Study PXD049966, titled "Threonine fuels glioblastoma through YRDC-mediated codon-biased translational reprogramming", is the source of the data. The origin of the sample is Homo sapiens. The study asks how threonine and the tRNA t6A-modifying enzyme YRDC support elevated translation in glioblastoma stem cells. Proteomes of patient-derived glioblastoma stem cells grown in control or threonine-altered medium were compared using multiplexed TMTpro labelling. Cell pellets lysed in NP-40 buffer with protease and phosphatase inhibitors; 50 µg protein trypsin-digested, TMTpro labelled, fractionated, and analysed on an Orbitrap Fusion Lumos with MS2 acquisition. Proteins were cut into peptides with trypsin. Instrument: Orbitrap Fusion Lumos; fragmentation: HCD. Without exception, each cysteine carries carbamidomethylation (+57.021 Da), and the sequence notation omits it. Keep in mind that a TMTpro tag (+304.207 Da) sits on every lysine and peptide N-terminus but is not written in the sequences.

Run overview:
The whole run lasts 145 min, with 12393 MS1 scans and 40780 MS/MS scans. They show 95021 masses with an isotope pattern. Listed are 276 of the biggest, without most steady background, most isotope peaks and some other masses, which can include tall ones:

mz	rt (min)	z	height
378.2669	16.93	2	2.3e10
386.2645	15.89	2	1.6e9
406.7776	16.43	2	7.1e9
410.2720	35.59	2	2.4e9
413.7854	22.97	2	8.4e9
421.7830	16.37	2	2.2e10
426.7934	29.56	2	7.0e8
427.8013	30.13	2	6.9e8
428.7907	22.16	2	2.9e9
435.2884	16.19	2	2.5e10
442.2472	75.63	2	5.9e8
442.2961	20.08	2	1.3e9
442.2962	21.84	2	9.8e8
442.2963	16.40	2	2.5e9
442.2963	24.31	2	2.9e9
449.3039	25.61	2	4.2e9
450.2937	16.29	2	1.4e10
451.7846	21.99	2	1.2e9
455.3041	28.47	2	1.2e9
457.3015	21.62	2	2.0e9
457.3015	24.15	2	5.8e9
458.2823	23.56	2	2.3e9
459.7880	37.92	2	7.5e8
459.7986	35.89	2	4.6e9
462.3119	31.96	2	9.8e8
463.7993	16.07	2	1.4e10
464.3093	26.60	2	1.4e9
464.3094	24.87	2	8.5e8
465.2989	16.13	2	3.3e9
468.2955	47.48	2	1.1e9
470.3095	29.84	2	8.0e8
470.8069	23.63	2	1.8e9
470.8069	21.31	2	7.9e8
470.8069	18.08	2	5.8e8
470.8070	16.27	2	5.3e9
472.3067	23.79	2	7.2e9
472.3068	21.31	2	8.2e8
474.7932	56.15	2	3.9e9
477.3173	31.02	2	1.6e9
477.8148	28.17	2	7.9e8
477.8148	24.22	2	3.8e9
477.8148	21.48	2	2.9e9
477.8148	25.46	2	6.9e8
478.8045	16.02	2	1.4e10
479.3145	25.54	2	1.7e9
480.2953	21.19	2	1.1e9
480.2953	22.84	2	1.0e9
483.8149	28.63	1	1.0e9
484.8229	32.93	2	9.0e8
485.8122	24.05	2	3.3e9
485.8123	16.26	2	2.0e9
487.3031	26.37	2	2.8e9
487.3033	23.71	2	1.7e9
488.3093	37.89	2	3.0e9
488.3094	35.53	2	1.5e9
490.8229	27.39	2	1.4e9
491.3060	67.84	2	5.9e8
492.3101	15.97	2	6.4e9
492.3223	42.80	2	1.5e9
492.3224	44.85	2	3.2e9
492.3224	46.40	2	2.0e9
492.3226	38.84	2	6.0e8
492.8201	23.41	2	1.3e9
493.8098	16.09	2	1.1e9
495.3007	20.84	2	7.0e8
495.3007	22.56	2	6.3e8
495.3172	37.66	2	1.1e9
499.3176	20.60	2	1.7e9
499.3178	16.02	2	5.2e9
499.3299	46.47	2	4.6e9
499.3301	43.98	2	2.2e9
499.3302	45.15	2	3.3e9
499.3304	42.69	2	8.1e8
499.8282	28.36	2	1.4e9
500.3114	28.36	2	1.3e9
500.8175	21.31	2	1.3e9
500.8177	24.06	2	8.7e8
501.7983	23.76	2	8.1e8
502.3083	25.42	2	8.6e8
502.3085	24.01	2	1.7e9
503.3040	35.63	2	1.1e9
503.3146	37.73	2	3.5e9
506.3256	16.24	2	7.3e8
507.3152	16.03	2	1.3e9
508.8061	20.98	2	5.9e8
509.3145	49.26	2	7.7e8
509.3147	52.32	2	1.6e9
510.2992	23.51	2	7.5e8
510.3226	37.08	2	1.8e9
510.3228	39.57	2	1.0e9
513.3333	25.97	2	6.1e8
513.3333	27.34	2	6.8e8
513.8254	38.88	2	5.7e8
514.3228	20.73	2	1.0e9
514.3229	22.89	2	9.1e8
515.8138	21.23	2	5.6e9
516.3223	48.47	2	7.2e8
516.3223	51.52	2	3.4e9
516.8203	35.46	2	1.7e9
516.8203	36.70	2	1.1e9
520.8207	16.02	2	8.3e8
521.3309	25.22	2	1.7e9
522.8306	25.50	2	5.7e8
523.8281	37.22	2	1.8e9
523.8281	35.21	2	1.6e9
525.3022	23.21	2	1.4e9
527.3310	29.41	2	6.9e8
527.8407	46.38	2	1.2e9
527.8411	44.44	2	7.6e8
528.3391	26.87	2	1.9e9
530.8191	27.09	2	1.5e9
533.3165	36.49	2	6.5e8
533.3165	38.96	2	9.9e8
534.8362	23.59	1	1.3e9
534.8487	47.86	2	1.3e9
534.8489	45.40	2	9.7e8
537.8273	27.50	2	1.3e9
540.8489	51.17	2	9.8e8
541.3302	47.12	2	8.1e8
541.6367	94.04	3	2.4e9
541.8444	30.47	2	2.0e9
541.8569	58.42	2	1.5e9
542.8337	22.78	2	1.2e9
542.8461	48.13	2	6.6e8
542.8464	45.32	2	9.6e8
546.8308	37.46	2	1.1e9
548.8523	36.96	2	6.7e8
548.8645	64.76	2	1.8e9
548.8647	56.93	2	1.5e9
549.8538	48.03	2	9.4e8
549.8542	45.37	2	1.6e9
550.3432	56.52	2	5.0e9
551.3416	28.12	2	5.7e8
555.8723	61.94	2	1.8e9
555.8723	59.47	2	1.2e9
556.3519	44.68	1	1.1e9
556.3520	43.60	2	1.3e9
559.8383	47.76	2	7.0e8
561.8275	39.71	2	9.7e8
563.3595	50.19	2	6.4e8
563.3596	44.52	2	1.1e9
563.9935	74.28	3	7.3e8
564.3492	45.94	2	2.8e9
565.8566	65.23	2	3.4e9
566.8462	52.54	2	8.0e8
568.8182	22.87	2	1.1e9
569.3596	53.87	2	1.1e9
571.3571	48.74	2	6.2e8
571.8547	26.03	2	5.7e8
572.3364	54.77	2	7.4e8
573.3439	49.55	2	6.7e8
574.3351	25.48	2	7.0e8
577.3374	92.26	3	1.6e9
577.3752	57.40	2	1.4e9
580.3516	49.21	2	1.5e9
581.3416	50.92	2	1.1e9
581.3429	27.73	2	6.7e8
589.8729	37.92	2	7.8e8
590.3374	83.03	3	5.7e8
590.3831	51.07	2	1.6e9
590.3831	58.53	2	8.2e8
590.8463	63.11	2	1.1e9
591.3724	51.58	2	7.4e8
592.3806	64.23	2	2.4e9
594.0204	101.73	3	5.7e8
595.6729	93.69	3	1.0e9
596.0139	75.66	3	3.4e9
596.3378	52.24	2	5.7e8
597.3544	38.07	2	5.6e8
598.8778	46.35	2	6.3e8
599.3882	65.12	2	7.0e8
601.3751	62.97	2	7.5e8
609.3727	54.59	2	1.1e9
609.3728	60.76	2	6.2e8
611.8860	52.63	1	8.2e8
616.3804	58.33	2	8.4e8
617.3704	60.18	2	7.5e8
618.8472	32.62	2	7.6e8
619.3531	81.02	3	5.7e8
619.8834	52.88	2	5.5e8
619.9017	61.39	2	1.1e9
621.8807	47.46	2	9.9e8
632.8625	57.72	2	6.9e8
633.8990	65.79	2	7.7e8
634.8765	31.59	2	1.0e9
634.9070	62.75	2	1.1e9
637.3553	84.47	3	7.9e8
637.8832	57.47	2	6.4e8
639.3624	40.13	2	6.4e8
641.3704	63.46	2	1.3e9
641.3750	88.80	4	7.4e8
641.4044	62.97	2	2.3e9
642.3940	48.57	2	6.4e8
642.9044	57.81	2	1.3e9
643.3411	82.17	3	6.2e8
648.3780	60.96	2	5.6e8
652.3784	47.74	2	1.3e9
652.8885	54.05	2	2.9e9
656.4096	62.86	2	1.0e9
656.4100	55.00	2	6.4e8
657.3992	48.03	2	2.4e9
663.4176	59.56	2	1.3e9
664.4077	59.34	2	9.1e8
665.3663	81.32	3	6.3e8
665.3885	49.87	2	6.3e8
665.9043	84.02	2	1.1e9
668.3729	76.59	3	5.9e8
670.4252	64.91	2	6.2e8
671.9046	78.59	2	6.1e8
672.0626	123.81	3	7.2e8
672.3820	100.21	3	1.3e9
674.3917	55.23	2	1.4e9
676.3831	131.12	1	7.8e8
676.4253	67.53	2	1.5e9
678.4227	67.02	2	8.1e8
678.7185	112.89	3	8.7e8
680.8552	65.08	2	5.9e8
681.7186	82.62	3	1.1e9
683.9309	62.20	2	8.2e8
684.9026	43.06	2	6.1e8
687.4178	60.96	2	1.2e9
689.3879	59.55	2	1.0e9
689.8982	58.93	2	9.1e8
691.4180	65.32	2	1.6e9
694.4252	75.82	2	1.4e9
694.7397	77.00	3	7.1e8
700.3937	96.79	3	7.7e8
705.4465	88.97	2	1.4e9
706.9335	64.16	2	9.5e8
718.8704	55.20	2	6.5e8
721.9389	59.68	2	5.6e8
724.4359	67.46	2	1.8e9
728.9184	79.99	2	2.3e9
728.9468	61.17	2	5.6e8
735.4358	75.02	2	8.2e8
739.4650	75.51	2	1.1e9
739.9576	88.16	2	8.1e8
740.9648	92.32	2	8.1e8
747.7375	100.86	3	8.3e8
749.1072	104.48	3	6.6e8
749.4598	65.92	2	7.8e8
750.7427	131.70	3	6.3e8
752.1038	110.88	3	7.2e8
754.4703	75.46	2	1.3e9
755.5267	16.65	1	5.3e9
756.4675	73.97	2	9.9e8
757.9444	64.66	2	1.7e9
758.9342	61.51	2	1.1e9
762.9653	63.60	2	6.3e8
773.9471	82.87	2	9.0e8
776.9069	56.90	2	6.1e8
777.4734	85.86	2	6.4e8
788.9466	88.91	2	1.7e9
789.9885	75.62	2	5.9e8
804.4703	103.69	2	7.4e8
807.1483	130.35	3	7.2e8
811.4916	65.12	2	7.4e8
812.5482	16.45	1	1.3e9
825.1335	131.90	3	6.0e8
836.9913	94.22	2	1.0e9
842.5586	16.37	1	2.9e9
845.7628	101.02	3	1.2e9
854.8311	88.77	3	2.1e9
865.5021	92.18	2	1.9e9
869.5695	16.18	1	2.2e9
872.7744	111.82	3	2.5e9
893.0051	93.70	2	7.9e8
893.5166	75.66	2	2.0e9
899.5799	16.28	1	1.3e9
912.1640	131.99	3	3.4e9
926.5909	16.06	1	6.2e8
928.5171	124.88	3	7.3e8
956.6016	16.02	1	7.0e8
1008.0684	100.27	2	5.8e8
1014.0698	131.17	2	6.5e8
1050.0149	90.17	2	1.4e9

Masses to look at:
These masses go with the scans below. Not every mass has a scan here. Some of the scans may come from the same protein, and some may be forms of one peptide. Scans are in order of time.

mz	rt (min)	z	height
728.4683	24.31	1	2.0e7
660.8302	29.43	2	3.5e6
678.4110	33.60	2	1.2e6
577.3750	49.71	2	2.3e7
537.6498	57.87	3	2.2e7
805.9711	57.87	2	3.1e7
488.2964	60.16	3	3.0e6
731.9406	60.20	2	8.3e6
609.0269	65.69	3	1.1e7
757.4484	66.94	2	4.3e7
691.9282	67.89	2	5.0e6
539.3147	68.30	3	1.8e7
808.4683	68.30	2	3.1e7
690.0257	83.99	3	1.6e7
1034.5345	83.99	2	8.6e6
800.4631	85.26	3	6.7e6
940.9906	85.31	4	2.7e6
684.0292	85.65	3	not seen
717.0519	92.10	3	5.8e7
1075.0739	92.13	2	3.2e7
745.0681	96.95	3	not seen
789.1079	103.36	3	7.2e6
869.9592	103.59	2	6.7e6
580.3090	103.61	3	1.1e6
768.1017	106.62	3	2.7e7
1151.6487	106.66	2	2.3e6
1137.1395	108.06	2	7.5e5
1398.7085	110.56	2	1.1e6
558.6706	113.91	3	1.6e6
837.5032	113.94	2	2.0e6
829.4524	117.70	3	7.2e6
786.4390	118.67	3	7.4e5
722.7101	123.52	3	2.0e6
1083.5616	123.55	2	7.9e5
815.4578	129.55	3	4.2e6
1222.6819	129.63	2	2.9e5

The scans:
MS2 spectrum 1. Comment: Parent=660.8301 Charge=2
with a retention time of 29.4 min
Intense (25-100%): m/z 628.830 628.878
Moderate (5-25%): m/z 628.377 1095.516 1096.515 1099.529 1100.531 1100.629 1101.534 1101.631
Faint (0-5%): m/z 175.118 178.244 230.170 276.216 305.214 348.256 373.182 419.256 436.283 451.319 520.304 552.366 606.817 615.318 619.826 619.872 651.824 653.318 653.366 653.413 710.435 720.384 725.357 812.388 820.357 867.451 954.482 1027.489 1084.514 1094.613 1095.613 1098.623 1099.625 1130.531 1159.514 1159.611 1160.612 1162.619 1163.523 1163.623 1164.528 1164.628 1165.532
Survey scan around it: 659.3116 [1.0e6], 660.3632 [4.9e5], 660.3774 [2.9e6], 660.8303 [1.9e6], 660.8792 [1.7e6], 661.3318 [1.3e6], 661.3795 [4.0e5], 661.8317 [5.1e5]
Assignment: GM(+15.99)SSTFSQR, 0.90
Source protein: U5 small nuclear ribonucleoprotein TSSC4 (TSSC4, Q9Y5U2)
Peak annotations:
precursor-CH4SO++	628.830
y6	725.357
y1	175.118
y7	812.388
b6-CH4SO	867.451
intact tag	305.214
b7-CH4SO	954.482
b5-CH4SO	720.384
y3-NH3	373.182
precursor-H2O++	651.824

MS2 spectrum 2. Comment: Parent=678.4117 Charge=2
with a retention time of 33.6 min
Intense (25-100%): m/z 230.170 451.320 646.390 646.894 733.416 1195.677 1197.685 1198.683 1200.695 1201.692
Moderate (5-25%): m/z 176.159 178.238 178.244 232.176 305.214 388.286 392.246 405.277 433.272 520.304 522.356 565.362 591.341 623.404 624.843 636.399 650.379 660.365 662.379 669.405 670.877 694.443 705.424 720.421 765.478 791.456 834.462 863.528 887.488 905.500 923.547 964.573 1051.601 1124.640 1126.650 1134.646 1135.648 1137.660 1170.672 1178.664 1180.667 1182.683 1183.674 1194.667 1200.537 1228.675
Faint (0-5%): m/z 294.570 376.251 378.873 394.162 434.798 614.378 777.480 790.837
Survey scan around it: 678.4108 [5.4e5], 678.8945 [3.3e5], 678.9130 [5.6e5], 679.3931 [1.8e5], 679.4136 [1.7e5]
Assignment: QSAAATAK, 0.99
Source protein: Splicing regulator ARVCF (ARVCF, O00192)
Peak annotations:
y1	451.320
b5	733.416
b7	905.500
b1	433.272
b4	662.379
y3	623.404
y4	694.443
b6	834.462
precursor-H2O++	669.405
b3	591.341
y5	765.478
intact tag	305.214
y2	522.356
y7	923.547
b2	520.304
a1	405.277
a5	705.424
b7-H2O	887.488

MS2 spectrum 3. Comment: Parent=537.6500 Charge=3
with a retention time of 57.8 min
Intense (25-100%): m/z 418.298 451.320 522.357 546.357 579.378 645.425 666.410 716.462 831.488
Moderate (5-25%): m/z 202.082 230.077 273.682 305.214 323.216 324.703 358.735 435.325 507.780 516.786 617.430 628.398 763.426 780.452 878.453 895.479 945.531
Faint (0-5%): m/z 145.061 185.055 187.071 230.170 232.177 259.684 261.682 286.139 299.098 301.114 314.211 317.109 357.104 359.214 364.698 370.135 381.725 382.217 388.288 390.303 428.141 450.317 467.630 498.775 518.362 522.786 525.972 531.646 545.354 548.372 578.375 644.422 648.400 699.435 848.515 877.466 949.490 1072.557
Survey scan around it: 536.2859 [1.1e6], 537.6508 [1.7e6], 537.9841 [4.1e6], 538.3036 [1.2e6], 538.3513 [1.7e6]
Assignment: VLQEGNSQK, 0.95
Source protein: Kinetochore protein Nuf2 (NUF2, Q9BZD4)
Peak annotations:
y1	451.320
y2	579.378
b3	645.425
b5	831.488
y3	666.410
b6	945.531
internal-NS	202.082
a3	617.430
y4	780.452
intact tag	305.214
y4-NH3	763.426
b3-NH3	628.398
y3-H2O++	324.703
internal-EGN	301.114
y6-NH3	949.490
internal-EG	187.071
y3-H2O	648.400
y4-H2O++	381.725
y4-NH3++	382.217
precursor-H2O+++	531.646

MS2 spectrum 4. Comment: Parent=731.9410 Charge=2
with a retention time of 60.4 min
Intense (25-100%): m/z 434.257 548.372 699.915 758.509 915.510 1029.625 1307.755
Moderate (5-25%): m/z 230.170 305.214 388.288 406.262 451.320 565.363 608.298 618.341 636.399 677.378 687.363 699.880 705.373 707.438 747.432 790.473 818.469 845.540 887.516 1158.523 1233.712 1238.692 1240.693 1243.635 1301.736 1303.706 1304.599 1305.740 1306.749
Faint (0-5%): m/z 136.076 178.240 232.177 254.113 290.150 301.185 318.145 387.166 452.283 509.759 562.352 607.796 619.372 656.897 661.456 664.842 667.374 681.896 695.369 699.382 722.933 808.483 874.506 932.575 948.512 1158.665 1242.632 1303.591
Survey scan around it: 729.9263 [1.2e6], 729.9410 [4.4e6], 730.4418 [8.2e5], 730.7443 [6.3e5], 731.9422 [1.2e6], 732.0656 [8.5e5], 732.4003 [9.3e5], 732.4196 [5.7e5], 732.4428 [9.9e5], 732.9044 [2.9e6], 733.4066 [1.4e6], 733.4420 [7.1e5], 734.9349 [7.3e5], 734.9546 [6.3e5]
Assignment: EPSSPLPK, 0.99
Source protein: Junctional sarcoplasmic reticulum protein 1 (JSRP1, Q96MG2)
Peak annotations:
y2	548.372
b1	434.257
y7	1029.625
b6	915.510
y4	758.509
intact tag	305.214
y1	451.320
b4	705.373
a1	406.262
y5	845.540
a6	887.516
b3	618.341
b4-H2O	687.363
a4	677.378
precursor-H2O++	722.933
y3	661.456
y6	932.575

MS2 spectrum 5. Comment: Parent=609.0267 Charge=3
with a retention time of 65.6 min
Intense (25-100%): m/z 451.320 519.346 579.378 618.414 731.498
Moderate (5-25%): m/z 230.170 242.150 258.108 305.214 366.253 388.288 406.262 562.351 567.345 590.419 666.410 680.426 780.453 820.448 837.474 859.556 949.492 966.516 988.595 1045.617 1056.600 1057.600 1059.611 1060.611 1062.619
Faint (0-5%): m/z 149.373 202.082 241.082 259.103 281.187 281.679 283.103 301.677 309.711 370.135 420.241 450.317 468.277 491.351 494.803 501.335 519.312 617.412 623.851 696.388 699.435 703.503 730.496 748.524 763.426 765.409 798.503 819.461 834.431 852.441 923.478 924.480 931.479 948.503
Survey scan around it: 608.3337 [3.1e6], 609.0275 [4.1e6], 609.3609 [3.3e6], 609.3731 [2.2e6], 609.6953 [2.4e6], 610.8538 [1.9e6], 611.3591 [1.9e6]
Against scan 3, this peptide measures about 214.13 Da heavier. Shared peaks include that scan's y1, y2, y3 and y4. Moved by the same mass: scan 3's b3 to 859.556 (b5 here), b5 to 1045.617 (b7 here).
Assignment: TIVLQEGNSQK, 0.99
Source protein: Kinetochore protein Nuf2 (NUF2, Q9BZD4)
Peak annotations:
b3	618.414
y1	451.320
b4	731.498
b2	519.346
y2	579.378
y3	666.410
b5	859.556
y2-NH3	562.351
y5	837.474
b1	406.262
internal-LQ	242.150
y5-NH3	820.448
b6	988.595
y6	966.516
y6-NH3	949.492
y4	780.453
intact tag	305.214
b7	1045.617
internal-QE	258.108
a3	590.419
y2-NH3++	281.679
y4-NH3	763.426
internal-GNS	259.103
b2-H2O	501.335
y6-H2O	948.503
a4	703.503
y5-H2O	819.461
a2	491.351
internal-NS	202.082

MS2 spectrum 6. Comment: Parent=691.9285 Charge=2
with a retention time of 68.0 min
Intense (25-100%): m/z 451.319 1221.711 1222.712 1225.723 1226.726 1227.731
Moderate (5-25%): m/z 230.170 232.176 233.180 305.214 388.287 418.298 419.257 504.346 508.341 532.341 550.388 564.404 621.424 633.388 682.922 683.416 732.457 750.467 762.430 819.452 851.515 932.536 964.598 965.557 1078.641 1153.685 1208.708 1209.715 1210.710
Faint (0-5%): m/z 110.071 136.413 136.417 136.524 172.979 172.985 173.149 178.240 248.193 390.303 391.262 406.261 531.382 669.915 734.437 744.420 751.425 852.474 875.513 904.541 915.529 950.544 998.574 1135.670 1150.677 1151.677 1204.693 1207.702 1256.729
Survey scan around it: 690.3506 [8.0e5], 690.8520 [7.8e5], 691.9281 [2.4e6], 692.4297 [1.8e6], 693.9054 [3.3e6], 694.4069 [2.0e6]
Assignment: NLTEGLK, 0.85
Peak annotations:
y1	451.319
y3	621.424
b4	762.430
b1	419.257
b6	932.536
y5	851.515
b2	532.341
intact tag	305.214
y4-H2O	732.457
precursor-NH3++	683.416
b3	633.388
y4	750.467
b5	819.452
y6	964.598
precursor-H2O++	682.922
y2	564.404
a2	504.346
a6	904.541
a1	391.262
b4-H2O	744.420
a4	734.437
Probably co-isolated: ILTGADGK, 2+, precursor 691.93. Ions: y2 508.341, b2 531.382, y5 751.425, y6 852.474, b6 875.513, y7 965.557

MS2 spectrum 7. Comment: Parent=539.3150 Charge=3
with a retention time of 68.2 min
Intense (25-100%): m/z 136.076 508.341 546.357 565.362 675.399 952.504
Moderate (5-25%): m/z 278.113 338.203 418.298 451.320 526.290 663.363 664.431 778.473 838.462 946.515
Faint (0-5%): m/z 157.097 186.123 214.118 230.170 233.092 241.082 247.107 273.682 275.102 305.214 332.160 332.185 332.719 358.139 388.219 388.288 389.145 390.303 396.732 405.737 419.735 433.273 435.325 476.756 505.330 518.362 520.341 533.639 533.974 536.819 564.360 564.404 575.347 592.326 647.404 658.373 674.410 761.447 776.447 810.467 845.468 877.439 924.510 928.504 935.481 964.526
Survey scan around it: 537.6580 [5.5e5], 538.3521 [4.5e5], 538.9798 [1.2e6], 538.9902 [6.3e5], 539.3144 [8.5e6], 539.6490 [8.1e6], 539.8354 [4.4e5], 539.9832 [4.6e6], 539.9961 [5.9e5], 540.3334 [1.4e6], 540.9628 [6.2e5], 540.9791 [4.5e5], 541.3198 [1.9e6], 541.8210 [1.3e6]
Assignment: LQEYNVGGK, 0.99
Source protein: Large proline-rich protein BAG6 (BAG6, P46379)
Peak annotations:
y3	565.362
b3	675.399
imm Y	136.076
b5	952.504
b2	546.357
y2	508.341
b4	838.462
b1	418.298
y1	451.320
y4	664.431
internal-YN	278.113
y5	778.473
internal-NV-CO	186.123
a3	647.404
y6-NH3	924.510
b3-NH3	658.373
intact tag	305.214
a4	810.467
precursor-NH3+++ 13C	533.974
a1	390.303
internal-NV	214.118
y5-NH3	761.447
precursor-NH3+++	533.639
b5-NH3	935.481
a2	518.362
internal-VG	157.097
y4++	332.719

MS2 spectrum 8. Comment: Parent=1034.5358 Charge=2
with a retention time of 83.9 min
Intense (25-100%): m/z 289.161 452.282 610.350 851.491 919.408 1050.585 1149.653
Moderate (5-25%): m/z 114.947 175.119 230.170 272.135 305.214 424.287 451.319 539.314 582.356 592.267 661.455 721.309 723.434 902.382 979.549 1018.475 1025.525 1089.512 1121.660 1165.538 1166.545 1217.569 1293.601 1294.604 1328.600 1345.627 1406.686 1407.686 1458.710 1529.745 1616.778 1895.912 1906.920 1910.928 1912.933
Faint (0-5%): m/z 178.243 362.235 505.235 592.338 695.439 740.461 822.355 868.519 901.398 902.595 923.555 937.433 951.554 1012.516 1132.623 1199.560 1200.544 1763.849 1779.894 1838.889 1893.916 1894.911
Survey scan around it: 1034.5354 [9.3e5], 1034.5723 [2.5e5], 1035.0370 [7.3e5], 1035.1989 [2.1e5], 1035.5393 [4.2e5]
Assignment: FSALQQAVPTESTDNR, 0.99
Source protein: Eukaryotic translation initiation factor 4 gamma 1 (EIF4G1, Q04637)
Peak annotations:
y8	919.408
y2	289.161
b8	1149.653
b7	1050.585
b1	452.282
b3	610.350
b5	851.491
b4	723.434
b6	979.549
y10	1089.512
y9	1018.475
precursor-H2O++	1025.525
b2	539.314
y5	592.267
y11	1217.569
y12	1345.627
y15	1616.778
y13	1458.710
a1	424.287
intact tag	305.214
y8-NH3	902.382
y2-NH3	272.135
y12-NH3	1328.600
a3	582.356
y1	175.119
y14	1529.745
y6	721.309
a8	1121.660
y11-NH3	1200.544
y8-H2O	901.398
a4	695.439
y4	505.235
a6	951.554
b3-H2O	592.338
y11-H2O	1199.560
b8-NH3	1132.623
b14	1779.894
y7	822.355

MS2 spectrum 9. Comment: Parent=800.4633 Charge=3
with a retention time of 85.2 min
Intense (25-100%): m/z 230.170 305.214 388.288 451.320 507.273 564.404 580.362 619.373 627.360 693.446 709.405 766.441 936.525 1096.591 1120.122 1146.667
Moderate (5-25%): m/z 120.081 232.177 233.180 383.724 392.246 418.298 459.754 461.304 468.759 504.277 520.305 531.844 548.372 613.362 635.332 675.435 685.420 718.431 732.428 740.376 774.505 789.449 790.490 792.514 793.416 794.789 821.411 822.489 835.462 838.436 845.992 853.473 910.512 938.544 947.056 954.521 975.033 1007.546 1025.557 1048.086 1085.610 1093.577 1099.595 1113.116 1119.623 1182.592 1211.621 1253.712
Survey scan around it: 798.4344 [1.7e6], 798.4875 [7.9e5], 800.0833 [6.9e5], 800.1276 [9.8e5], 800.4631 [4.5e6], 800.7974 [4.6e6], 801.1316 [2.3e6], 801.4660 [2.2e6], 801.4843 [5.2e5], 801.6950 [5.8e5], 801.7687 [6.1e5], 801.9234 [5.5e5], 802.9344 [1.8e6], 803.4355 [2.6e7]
Assignment: SDQWKPLNLEEK, 0.99
Source protein: Eukaryotic translation initiation factor 4 gamma 1 (EIF4G1, Q04637)
Peak annotations:
b5++	627.360
y7	1146.667
y1	451.320
b2	507.273
intact tag	305.214
y2	580.362
y5	936.525
y3	709.405
precursor-NH3+++	794.789
b4	821.411
b5	1253.712
b3	635.332
b8++	789.449
y4	822.489
b7++	732.428
b1	392.246
y10++	947.056
b10++	910.512
b9++	845.992
a4	793.416
b11++	975.033
y10-NH3++	938.544

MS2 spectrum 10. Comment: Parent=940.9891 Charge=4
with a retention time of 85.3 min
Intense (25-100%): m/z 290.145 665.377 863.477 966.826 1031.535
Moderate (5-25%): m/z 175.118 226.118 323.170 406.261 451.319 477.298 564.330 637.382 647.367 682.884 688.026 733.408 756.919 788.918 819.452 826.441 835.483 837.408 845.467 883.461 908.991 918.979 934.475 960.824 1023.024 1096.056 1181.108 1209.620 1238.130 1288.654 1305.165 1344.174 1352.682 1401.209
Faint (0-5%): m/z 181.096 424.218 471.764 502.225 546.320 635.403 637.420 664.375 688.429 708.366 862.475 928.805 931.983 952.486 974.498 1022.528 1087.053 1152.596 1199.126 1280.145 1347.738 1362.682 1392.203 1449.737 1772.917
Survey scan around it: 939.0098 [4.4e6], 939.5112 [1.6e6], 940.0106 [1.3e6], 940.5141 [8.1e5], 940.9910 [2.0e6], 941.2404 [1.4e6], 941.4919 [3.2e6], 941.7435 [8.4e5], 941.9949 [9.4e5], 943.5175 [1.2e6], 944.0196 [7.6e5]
Assignment: TASTPTPPQTGGGLEPQANGETPQVAVIVRPDDR, 0.99
Source protein: Eukaryotic translation initiation factor 4 gamma 1 (EIF4G1, Q04637)
Peak annotations:
y28+++	966.826
y19++	1031.535
b6	863.477
b4	665.377
y2	290.145
y24++	1238.130
y27++	1401.209
y25++	1288.654
y20++	1096.056
y14-H2O++	788.918
b6-H2O	845.467
b4-H2O	647.367
y1	175.118
y17++	918.979
a6	835.483
b3	564.330
y23++	1209.620
y19-NH3++	1023.024
y12++	682.884
internal-PPQ	323.170
y27+++	934.475
internal-PQ	226.118
y16++	883.461
y13++	733.408
y15++	826.441
y26-NH3++	1344.174
y19+++	688.026
b2	477.298
b1	406.261
y26++	1352.682
y22++	1181.108
a4	637.382
y25-NH3++	1280.145
y28++	1449.737
y20-H2O++	1087.053
y4	502.225
internal-TPPQ	424.218
y21++	1152.596
y19-H2O++	1022.528
y27-H2O++	1392.203
b3-H2O	546.320
y18-NH3++	974.498
y12-NH3	1347.738

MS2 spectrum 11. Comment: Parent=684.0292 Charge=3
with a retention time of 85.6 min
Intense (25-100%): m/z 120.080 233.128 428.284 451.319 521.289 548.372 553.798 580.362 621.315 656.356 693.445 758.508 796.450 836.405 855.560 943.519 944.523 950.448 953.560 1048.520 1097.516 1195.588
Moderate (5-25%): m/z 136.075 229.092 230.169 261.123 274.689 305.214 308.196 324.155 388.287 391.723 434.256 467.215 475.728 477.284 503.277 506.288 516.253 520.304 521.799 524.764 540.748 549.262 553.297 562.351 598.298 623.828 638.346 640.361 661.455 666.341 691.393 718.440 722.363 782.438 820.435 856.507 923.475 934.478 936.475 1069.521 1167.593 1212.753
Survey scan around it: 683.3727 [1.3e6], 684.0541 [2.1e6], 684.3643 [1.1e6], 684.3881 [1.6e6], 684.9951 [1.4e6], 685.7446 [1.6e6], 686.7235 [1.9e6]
Assignment: GSGDTNNFPYLEK, 0.99
Source protein: N-acetylneuraminate-9-phosphate synthase (NANS, Q9NR45)
Peak annotations:
y5	953.560
y1	451.319
b7	950.448
y2	580.362
imm F	120.080
y3	693.445
b4	621.315
b6	836.405
b8	1097.516
y4	856.507
intact tag	305.214
b5	722.363
a8	1069.521
y5++	477.284
y2-H2O	562.351
imm Y	136.075
b3	506.288

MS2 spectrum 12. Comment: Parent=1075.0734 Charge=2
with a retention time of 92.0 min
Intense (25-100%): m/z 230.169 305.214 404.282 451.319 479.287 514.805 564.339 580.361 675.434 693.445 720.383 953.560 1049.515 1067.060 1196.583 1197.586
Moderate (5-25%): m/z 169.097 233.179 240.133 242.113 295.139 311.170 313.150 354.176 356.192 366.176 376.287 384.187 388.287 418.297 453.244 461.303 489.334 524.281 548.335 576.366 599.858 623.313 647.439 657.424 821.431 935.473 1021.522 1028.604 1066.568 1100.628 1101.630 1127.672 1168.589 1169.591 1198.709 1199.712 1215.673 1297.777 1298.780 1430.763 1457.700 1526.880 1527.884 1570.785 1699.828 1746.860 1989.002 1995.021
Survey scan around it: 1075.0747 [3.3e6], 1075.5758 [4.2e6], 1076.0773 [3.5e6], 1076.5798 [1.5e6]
Compared with scan 11, the neutral mass is about 99.07 Da heavier. Shared peaks include scan 11's y1, y2, y3 and y5. Moved by the same mass: scan 11's b4 to 720.383 (b5 here), b5 to 821.431 (b6 here), b6 to 935.473 (b7 here), b7 to 1049.515 (b8 here), b8 to 1196.583 (b9 here).
Assignment: VGSGDTNNFPYLEK, 0.99
Source protein: N-acetylneuraminate-9-phosphate synthase (NANS, Q9NR45)
Peak annotations:
y5	953.560
y3-H2O	675.434
y1	451.319
b1	404.282
b9 13C	1197.586
b9	1196.583
b8	1049.515
b5	720.383
y2	580.361
precursor-NH3++ 13C	1067.060
intact tag	305.214
y3	693.445
a1	376.287
a9 13C	1169.591
a9	1168.589
precursor-NH3++	1066.568
b7	935.473
b2	461.303
b3	548.335
y6	1100.628
b6	821.431
a8	1021.522

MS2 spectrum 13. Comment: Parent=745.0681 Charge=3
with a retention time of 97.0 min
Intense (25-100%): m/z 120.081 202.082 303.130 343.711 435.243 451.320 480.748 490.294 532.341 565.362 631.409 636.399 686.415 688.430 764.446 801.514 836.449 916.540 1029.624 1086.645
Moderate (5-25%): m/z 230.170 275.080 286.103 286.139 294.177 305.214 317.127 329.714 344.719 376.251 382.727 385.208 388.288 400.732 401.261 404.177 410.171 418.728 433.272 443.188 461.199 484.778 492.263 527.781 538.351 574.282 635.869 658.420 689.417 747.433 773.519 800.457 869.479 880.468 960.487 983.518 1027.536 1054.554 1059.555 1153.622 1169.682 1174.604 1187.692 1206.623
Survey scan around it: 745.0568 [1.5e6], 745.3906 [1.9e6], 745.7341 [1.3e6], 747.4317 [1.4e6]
Assignment: IVDGM(+15.99)FAVCGVPESK, 0.99
Source protein: Histidine--tRNA ligase, mitochondrial (HARS2, P49590)
Peak annotations:
y4	764.446
y1	451.320
imm F	120.081
b5	836.449
y2	538.351
y4++	382.727
b7	1054.554
intact tag	305.214
b8	1153.622
b4	689.417
b6	983.518
Probably co-isolated: ANPVNCVFFDEANK, 3+, precursor 745.06. Ions: b2 490.294, y2 565.362, y3 636.399, b4 686.415, b5 800.457, y5 880.468, b6 960.487, y6 1027.536, b7 1059.555, y7 1174.604, b8 1206.623

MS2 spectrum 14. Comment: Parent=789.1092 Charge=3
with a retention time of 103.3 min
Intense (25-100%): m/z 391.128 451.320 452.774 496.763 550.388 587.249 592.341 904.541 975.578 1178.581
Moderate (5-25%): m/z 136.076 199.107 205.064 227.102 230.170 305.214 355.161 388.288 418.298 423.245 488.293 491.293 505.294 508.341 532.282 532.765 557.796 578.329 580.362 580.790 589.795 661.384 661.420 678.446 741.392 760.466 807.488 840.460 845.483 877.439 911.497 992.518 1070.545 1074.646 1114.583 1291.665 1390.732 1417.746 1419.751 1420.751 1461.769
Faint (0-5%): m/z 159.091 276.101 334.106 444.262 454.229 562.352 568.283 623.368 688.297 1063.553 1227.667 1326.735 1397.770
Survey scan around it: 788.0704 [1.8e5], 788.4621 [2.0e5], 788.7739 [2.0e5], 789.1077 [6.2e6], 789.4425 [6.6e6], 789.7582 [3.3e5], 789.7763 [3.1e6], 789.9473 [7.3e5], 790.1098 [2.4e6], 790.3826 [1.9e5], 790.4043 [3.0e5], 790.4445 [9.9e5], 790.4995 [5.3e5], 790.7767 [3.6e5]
Assignment: WTPVGM(+15.99)ADLVAPEQVK, 0.99
Source protein: Cyclin-G-associated kinase (GAK, O14976)
Peak annotations:
y5	904.541
y1	451.320
b2	592.341
y6	975.578
y2	550.388
b8	1178.581
internal-PVGM(+15.99)AD	587.249
internal-GM(+15.99)AD	391.128
y5++	452.774
b5	845.483
y3	678.446
internal-PEQ	355.161
b1	491.293
internal-PE	227.102
y6++	488.293
internal-GM(+15.99)	205.064
y4	807.488
intact tag	305.214
b9	1291.665
b11	1461.769
b10	1390.732
b6	992.518
b8-CH4SO	1114.583
internal-TP	199.107
y7	1074.646
y3-NH3	661.420
b7	1063.553
b10-CH4SO	1326.735
b11-CH4SO	1397.770
imm W	159.091
internal-PEQV	454.229
internal-M(+15.99)AD	334.106
b9-CH4SO	1227.667
internal-GM(+15.99)A	276.101
y5-NH3++	444.262

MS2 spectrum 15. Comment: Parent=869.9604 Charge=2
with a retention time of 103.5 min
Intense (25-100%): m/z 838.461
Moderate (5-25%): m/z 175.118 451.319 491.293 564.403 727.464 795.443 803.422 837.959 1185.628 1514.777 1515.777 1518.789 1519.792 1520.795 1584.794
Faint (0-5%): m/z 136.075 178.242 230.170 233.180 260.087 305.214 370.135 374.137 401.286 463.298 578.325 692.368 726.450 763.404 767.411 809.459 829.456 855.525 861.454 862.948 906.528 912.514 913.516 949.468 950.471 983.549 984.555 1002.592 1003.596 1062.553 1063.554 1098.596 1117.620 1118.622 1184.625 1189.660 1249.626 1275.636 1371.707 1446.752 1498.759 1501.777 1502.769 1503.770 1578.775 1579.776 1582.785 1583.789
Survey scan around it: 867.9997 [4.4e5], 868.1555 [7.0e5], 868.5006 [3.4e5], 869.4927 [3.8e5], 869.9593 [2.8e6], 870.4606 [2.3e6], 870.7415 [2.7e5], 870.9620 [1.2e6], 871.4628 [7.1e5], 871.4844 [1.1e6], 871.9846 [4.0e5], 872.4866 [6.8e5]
Assignment: WSNAGELM(+15.99)ELIR, 0.90
Source protein: Translation initiation factor eIF2B subunit beta (EIF2B2, P49770)
Peak annotations:
precursor-CH4SO++	837.959
y1	175.118
b1	491.293
a1	463.298
b6 13C	950.471
b6	949.468
intact tag	305.214
y11-CH4SO	1184.625
y3	401.286
b3	692.368
y6-CH4SO	726.450
b4	763.404
b7	1062.553
y9-CH4SO 13C	984.555
b2	578.325
y9-CH4SO	983.549
y8-CH4SO	912.514

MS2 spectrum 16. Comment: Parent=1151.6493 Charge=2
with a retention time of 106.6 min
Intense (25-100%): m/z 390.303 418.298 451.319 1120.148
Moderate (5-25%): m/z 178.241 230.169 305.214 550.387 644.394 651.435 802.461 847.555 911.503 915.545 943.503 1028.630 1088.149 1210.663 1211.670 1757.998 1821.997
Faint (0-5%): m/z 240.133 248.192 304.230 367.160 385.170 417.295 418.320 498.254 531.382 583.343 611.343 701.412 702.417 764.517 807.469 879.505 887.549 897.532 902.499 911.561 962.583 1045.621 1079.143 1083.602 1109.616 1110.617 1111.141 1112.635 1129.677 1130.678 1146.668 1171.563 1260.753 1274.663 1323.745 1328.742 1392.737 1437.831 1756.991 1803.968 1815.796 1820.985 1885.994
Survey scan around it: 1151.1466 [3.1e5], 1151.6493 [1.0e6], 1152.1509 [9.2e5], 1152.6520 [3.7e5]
Assignment: IPEGTILTM(+15.99)DM(+15.99)LTVK, 0.99
Source protein: N-acetylneuraminate-9-phosphate synthase (NANS, Q9NR45)
Peak annotations:
b1	418.298
a1	390.303
y1	451.319
intact tag	305.214
y3	651.435
y2	550.387
b6	915.545
b7	1028.630
y5-CH4SO	847.555
y8-CH4SO 13C	1211.670
b5	802.461
b3	644.394
y8-CH4SO	1210.663
internal-PEGT	385.170
internal-PEGTIL	611.343
y9-CH4SO	1323.745
y14-CH4SO	1820.985
y4	764.517
y8	1274.663
y5	911.561
y7-CH4SO 13C	1110.617
y7-CH4SO	1109.616
internal-PEGTI	498.254
a6	887.549
b8 13C	1130.678
y6-CH4SO	962.583
b8	1129.677
b6-H2O	897.532
b4	701.412

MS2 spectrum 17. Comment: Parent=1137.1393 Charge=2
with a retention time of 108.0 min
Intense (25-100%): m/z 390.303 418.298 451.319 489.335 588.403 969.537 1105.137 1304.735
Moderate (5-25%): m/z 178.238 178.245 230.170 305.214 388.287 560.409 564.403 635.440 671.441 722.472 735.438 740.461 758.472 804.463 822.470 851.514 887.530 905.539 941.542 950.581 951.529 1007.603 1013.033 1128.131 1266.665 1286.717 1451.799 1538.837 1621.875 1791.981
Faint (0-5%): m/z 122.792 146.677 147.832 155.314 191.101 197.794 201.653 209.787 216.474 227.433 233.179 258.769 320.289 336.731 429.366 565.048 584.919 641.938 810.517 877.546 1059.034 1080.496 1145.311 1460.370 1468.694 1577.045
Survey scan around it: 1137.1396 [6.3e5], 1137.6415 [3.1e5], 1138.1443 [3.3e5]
Assignment: IAVM(+15.99)SFPAEGVESALK, 0.99
Source protein: Cyclin-G-associated kinase (GAK, O14976)
Peak annotations:
precursor-CH4SO++	1105.137
y10	1304.735
y1	451.319
b1	418.298
b3	588.403
b2	489.335
b6	969.537
a1	390.303
y7	1007.603
y4	722.472
y2	564.403
intact tag	305.214
b6-CH4SO	905.539
y5	851.514
b5	822.470
b4	735.438
a3	560.409
b4-CH4SO	671.441
a6	941.542
b6-H2O	951.529
y3	635.440
y12	1538.837
y11	1451.799
precursor-H2O++	1128.131
y13-CH4SO	1621.875
b5-CH4SO	758.472
y15-CH4SO	1791.981
y6	950.581
b5-H2O	804.463
b9	1266.665
y10-H2O	1286.717

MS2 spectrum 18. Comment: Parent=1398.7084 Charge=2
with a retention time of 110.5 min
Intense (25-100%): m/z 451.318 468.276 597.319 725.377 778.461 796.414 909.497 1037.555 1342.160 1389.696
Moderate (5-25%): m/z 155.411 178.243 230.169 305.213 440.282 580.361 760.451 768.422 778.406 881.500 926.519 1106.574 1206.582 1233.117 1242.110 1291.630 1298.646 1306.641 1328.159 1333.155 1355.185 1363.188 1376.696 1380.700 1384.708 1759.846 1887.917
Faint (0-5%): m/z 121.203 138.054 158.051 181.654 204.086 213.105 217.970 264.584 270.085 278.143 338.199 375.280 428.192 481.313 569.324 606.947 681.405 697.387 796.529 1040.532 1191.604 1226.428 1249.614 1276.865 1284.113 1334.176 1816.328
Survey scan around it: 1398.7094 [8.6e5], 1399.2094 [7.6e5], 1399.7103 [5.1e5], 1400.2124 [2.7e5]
Assignment: unknown

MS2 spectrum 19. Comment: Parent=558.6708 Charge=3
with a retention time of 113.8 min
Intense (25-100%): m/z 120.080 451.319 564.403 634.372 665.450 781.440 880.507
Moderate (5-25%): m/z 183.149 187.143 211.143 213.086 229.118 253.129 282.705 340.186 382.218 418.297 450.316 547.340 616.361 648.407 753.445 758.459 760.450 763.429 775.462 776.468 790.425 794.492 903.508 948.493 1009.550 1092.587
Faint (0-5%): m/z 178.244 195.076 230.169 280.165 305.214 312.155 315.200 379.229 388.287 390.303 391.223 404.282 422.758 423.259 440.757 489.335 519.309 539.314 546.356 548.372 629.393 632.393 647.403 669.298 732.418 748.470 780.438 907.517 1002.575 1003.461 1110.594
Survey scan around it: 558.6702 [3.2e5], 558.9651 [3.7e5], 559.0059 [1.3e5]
Assignment: IESFVETLK, 0.99
Source protein: Translation initiation factor eIF2B subunit beta (EIF2B2, P49770)
Peak annotations:
y1	451.319
b4	781.440
b3	634.372
imm F	120.080
y2	564.403
b5	880.507
y3	665.450
b1	418.297
b3-H2O	616.361
y4	794.492
b6	1009.550
b2	547.340
b4-H2O	763.429
b7-H2O	1092.587
a4	753.445
internal-VE	229.118
y2++	282.705
intact tag	305.214
b7	1110.594
a1	390.303

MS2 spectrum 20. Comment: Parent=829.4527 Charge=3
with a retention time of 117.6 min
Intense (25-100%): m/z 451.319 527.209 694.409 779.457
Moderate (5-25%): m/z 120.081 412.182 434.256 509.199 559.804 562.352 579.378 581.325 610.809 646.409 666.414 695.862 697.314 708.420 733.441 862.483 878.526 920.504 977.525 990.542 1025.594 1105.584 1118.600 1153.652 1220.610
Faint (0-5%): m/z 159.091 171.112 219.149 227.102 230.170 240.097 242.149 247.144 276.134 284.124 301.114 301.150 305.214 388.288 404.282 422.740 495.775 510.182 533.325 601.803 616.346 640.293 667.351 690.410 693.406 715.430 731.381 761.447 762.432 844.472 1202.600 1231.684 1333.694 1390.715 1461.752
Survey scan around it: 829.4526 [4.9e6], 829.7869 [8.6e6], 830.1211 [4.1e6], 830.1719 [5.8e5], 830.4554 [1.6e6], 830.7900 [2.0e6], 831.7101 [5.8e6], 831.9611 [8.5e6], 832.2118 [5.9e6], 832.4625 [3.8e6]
Assignment: EFLPEGQDIGAFVAEQK, 0.99
Source protein: Eukaryotic translation initiation factor 4 gamma 1 (EIF4G1, Q04637)
Peak annotations:
b3	694.409
y4	779.457
internal-PEGQD	527.209
y1	451.319
b8	1220.610
y3	708.420
y2	579.378
b5	920.504
b2	581.325
y5	878.526
y8	1153.652
y6	1025.594
b7	1105.584
internal-PEGQ	412.182
imm F	120.081
a3	666.414
b1	434.256
y2-NH3	562.352
b6	977.525
y3-H2O	690.410
internal-GQD	301.114
b9	1333.694
internal-PE	227.102
internal-PEGQDI	640.293
b11	1461.752
intact tag	305.214
b10	1390.715
internal-IGA	242.149
internal-FV-CO	219.149
internal-GAF	276.134
y4-NH3	762.432
b8-H2O	1202.600
y4-H2O	761.447
internal-PEG	284.124
internal-FV	247.144
internal-IG	171.112

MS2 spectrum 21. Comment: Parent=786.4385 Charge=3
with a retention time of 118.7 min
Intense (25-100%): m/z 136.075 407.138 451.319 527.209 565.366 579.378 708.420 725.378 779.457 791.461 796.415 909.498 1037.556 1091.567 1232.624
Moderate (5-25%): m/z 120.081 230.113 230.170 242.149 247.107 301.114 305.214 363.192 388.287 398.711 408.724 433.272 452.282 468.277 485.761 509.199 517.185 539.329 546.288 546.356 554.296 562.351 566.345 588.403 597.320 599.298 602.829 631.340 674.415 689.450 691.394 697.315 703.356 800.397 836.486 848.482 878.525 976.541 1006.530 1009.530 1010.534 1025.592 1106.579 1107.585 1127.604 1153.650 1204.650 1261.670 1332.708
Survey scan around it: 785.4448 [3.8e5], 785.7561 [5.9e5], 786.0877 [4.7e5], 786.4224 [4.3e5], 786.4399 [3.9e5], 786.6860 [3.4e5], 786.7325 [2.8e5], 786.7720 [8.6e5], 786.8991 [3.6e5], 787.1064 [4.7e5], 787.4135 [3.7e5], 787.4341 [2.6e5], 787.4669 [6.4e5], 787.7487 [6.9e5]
Relative to scan 20, the neutral mass is about 129.04 Da lighter. Recurring here: that scan's y1, y2, y3, y4, y5, y6 and y8. Shifted by that mass: that scan's b2 to 452.282 (b1 here), b3 to 565.366 (b2 here), b5 to 791.461 (b4 here), b6 to 848.482 (b5 here), b7 to 976.541 (b6 here).
Assignment: FLPEGQDIGAFVAEQK, 0.99
Source protein: Eukaryotic translation initiation factor 4 gamma 1 (EIF4G1, Q04637)
Peak annotations:
b2	565.366
y1	451.319
y4	779.457
b7	1091.567
internal-PEGQD	527.209
b4	791.461
y3	708.420
y2	579.378
imm F	120.081
y5	878.525
b1	452.282
b6	976.541
internal-GQD	301.114
y2-NH3	562.351
b10	1332.708
intact tag	305.214
y6	1025.592
y8	1153.650
b9	1261.670
b5	848.482
b8	1204.650
internal-IGA	242.149

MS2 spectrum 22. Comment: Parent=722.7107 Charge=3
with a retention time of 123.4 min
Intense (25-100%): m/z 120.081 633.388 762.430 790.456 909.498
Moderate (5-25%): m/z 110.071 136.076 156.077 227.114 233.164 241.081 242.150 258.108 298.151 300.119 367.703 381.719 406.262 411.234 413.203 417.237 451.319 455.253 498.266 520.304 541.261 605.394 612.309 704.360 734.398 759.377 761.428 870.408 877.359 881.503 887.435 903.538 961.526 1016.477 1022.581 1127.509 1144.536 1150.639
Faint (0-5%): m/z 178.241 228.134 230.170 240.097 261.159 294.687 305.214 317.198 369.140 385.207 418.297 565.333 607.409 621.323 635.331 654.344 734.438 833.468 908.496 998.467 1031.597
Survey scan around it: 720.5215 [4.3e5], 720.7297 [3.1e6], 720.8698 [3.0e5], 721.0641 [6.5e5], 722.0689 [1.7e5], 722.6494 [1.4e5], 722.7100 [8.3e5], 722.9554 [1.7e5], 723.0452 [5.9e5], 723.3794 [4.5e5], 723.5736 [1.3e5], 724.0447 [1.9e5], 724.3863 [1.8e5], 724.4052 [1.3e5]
Assignment: TNLEFLQEQFNSIAAH, 0.99
Source protein: Large proline-rich protein BAG6 (BAG6, P46379)
Peak annotations:
b4	762.430
b5	909.498
imm F	120.081
b3	633.388
b2	520.304
y1	156.077
b6	1022.581
y3	298.151
y7	759.377
y9	1016.477
y10-NH3	1127.509
y6	612.309
internal-LQ	242.150
y2	227.114
a5	881.503
internal-QE	258.108
y5	498.266
b7	1150.639
y8-NH3	870.408
b1	406.262
imm H	110.071
a3	605.394
y8	887.435
y10	1144.536
y4	411.234
internal-FL-CO	233.164
a4	734.438
internal-FL	261.159
y9-H2O	998.467
intact tag	305.214
internal-QE-H2O	240.097
internal-NL	228.134

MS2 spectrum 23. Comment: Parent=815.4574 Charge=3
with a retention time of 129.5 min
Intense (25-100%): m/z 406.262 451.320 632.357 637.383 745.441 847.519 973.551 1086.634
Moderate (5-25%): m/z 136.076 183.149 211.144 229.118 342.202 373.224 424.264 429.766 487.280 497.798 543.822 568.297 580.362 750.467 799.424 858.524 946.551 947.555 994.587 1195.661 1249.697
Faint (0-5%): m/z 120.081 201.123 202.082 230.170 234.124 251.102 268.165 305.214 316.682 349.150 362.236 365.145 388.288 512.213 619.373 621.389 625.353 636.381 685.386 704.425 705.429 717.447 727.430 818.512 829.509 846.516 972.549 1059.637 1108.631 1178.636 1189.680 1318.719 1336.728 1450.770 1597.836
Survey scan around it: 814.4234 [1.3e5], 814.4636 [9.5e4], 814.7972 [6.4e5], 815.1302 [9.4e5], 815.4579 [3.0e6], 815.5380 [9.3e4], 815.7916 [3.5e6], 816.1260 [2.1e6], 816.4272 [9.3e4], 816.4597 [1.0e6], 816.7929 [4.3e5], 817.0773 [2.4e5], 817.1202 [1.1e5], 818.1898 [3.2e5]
Assignment: TPEIIDLYSNFPIGEK, 0.99
Source protein: Cyclin-G-associated kinase (GAK, O14976)
Peak annotations:
y5	847.519
b6	973.551
y3	637.383
b4	745.441
b3	632.357
y1	451.320
b1	406.262
b7	1086.634
y5++	424.264
b5	858.524
y4	750.467
internal-PI-CO	183.149
imm Y	136.076
y2	580.362
internal-ID	229.118
y6	994.587
internal-IID	342.202
b8	1249.697
internal-PEIID	568.297
y8	1195.661
internal-PI	211.144
y6++	497.798
intact tag	305.214
y5-H2O	829.509
b10	1450.770
internal-SN	202.082
internal-SNF	349.150
imm F	120.081
a4	717.447
y7	1108.631
internal-YSNF	512.213
internal-ID-CO	201.123
internal-PIG	268.165
b11	1597.836
internal-YSN	365.145
y3-H2O	619.373
y8-NH3	1178.636
b9	1336.728
b4-H2O	727.430
internal-YS	251.102
b9-H2O	1318.719
Probably co-isolated: TLQGLEIELQSQLSM(+15.99)K, 3+, precursor 814.80. Ions: y3 685.386, b4 704.425, b6 946.551, b7 1059.637

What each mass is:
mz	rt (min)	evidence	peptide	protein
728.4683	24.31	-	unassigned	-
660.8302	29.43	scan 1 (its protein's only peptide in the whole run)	GM(+15.99)SSTFSQR	TSSC4 (rests on one peptide)
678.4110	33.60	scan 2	QSAAATAK	ARVCF
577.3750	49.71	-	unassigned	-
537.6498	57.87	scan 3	VLQEGNSQK	NUF2
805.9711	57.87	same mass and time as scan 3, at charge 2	VLQEGNSQK	NUF2
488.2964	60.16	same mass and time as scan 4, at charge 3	EPSSPLPK	JSRP1
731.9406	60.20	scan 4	EPSSPLPK	JSRP1
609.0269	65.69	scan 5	TIVLQEGNSQK	NUF2
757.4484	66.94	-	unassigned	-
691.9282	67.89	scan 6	NLTEGLK	-
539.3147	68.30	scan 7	LQEYNVGGK	BAG6
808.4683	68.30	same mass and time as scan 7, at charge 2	LQEYNVGGK	BAG6
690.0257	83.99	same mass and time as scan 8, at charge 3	FSALQQAVPTESTDNR	EIF4G1
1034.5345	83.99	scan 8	FSALQQAVPTESTDNR	EIF4G1
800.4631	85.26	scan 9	SDQWKPLNLEEK	EIF4G1
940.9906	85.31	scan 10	TASTPTPPQTGGGLEPQANGETPQVAVIVRPDDR	EIF4G1
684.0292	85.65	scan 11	GSGDTNNFPYLEK	NANS
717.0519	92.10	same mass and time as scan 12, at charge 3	VGSGDTNNFPYLEK	NANS
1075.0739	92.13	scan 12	VGSGDTNNFPYLEK	NANS
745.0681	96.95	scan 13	IVDGM(+15.99)FAVCGVPESK	HARS2
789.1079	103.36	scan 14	WTPVGM(+15.99)ADLVAPEQVK	GAK
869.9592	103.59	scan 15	WSNAGELM(+15.99)ELIR	EIF2B2
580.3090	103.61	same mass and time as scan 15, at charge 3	WSNAGELM(+15.99)ELIR	EIF2B2
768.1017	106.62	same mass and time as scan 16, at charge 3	IPEGTILTM(+15.99)DM(+15.99)LTVK	NANS
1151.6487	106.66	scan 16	IPEGTILTM(+15.99)DM(+15.99)LTVK	NANS
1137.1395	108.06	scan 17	IAVM(+15.99)SFPAEGVESALK	GAK
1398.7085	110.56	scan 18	unassigned	-
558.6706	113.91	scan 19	IESFVETLK	EIF2B2
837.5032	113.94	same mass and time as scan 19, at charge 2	IESFVETLK	EIF2B2
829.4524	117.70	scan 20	EFLPEGQDIGAFVAEQK	EIF4G1
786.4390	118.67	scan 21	FLPEGQDIGAFVAEQK	EIF4G1
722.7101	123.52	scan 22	TNLEFLQEQFNSIAAH	BAG6
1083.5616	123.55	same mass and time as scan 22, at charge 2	TNLEFLQEQFNSIAAH	BAG6
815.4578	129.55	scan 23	TPEIIDLYSNFPIGEK	GAK
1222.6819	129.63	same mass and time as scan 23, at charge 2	TPEIIDLYSNFPIGEK	GAK

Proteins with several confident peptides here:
- Scans 3 and 5: 2 peptides of Kinetochore protein Nuf2 (NUF2, Q9BZD4). These scans cover residues 202-212 of its 464 residues.
- Scans 7 and 22: 2 peptides of Large proline-rich protein BAG6 (BAG6, P46379). These scans cover residues 72-80 and 837-852 of its 1132 residues.
- Scans 8, 9, 10, 20 and 21: 5 peptides of Eukaryotic translation initiation factor 4 gamma 1 (EIF4G1, Q04637). These scans cover residues 202-235, 598-609, 1123-1138 and 1405-1421 of its 1599 residues.
- Scans 11, 12 and 16: 3 peptides of N-acetylneuraminate-9-phosphate synthase (NANS, Q9NR45). These scans cover residues 132-145 and 301-315 of its 359 residues.
- Scans 14, 17 and 23: 3 peptides of Cyclin-G-associated kinase (GAK, O14976). These scans cover residues 228-243, 417-432 and 1249-1264 of its 1311 residues.
- Scans 15 and 19: 2 peptides of Translation initiation factor eIF2B subunit beta (EIF2B2, P49770). These scans cover residues 15-23 and 51-62 of its 351 residues.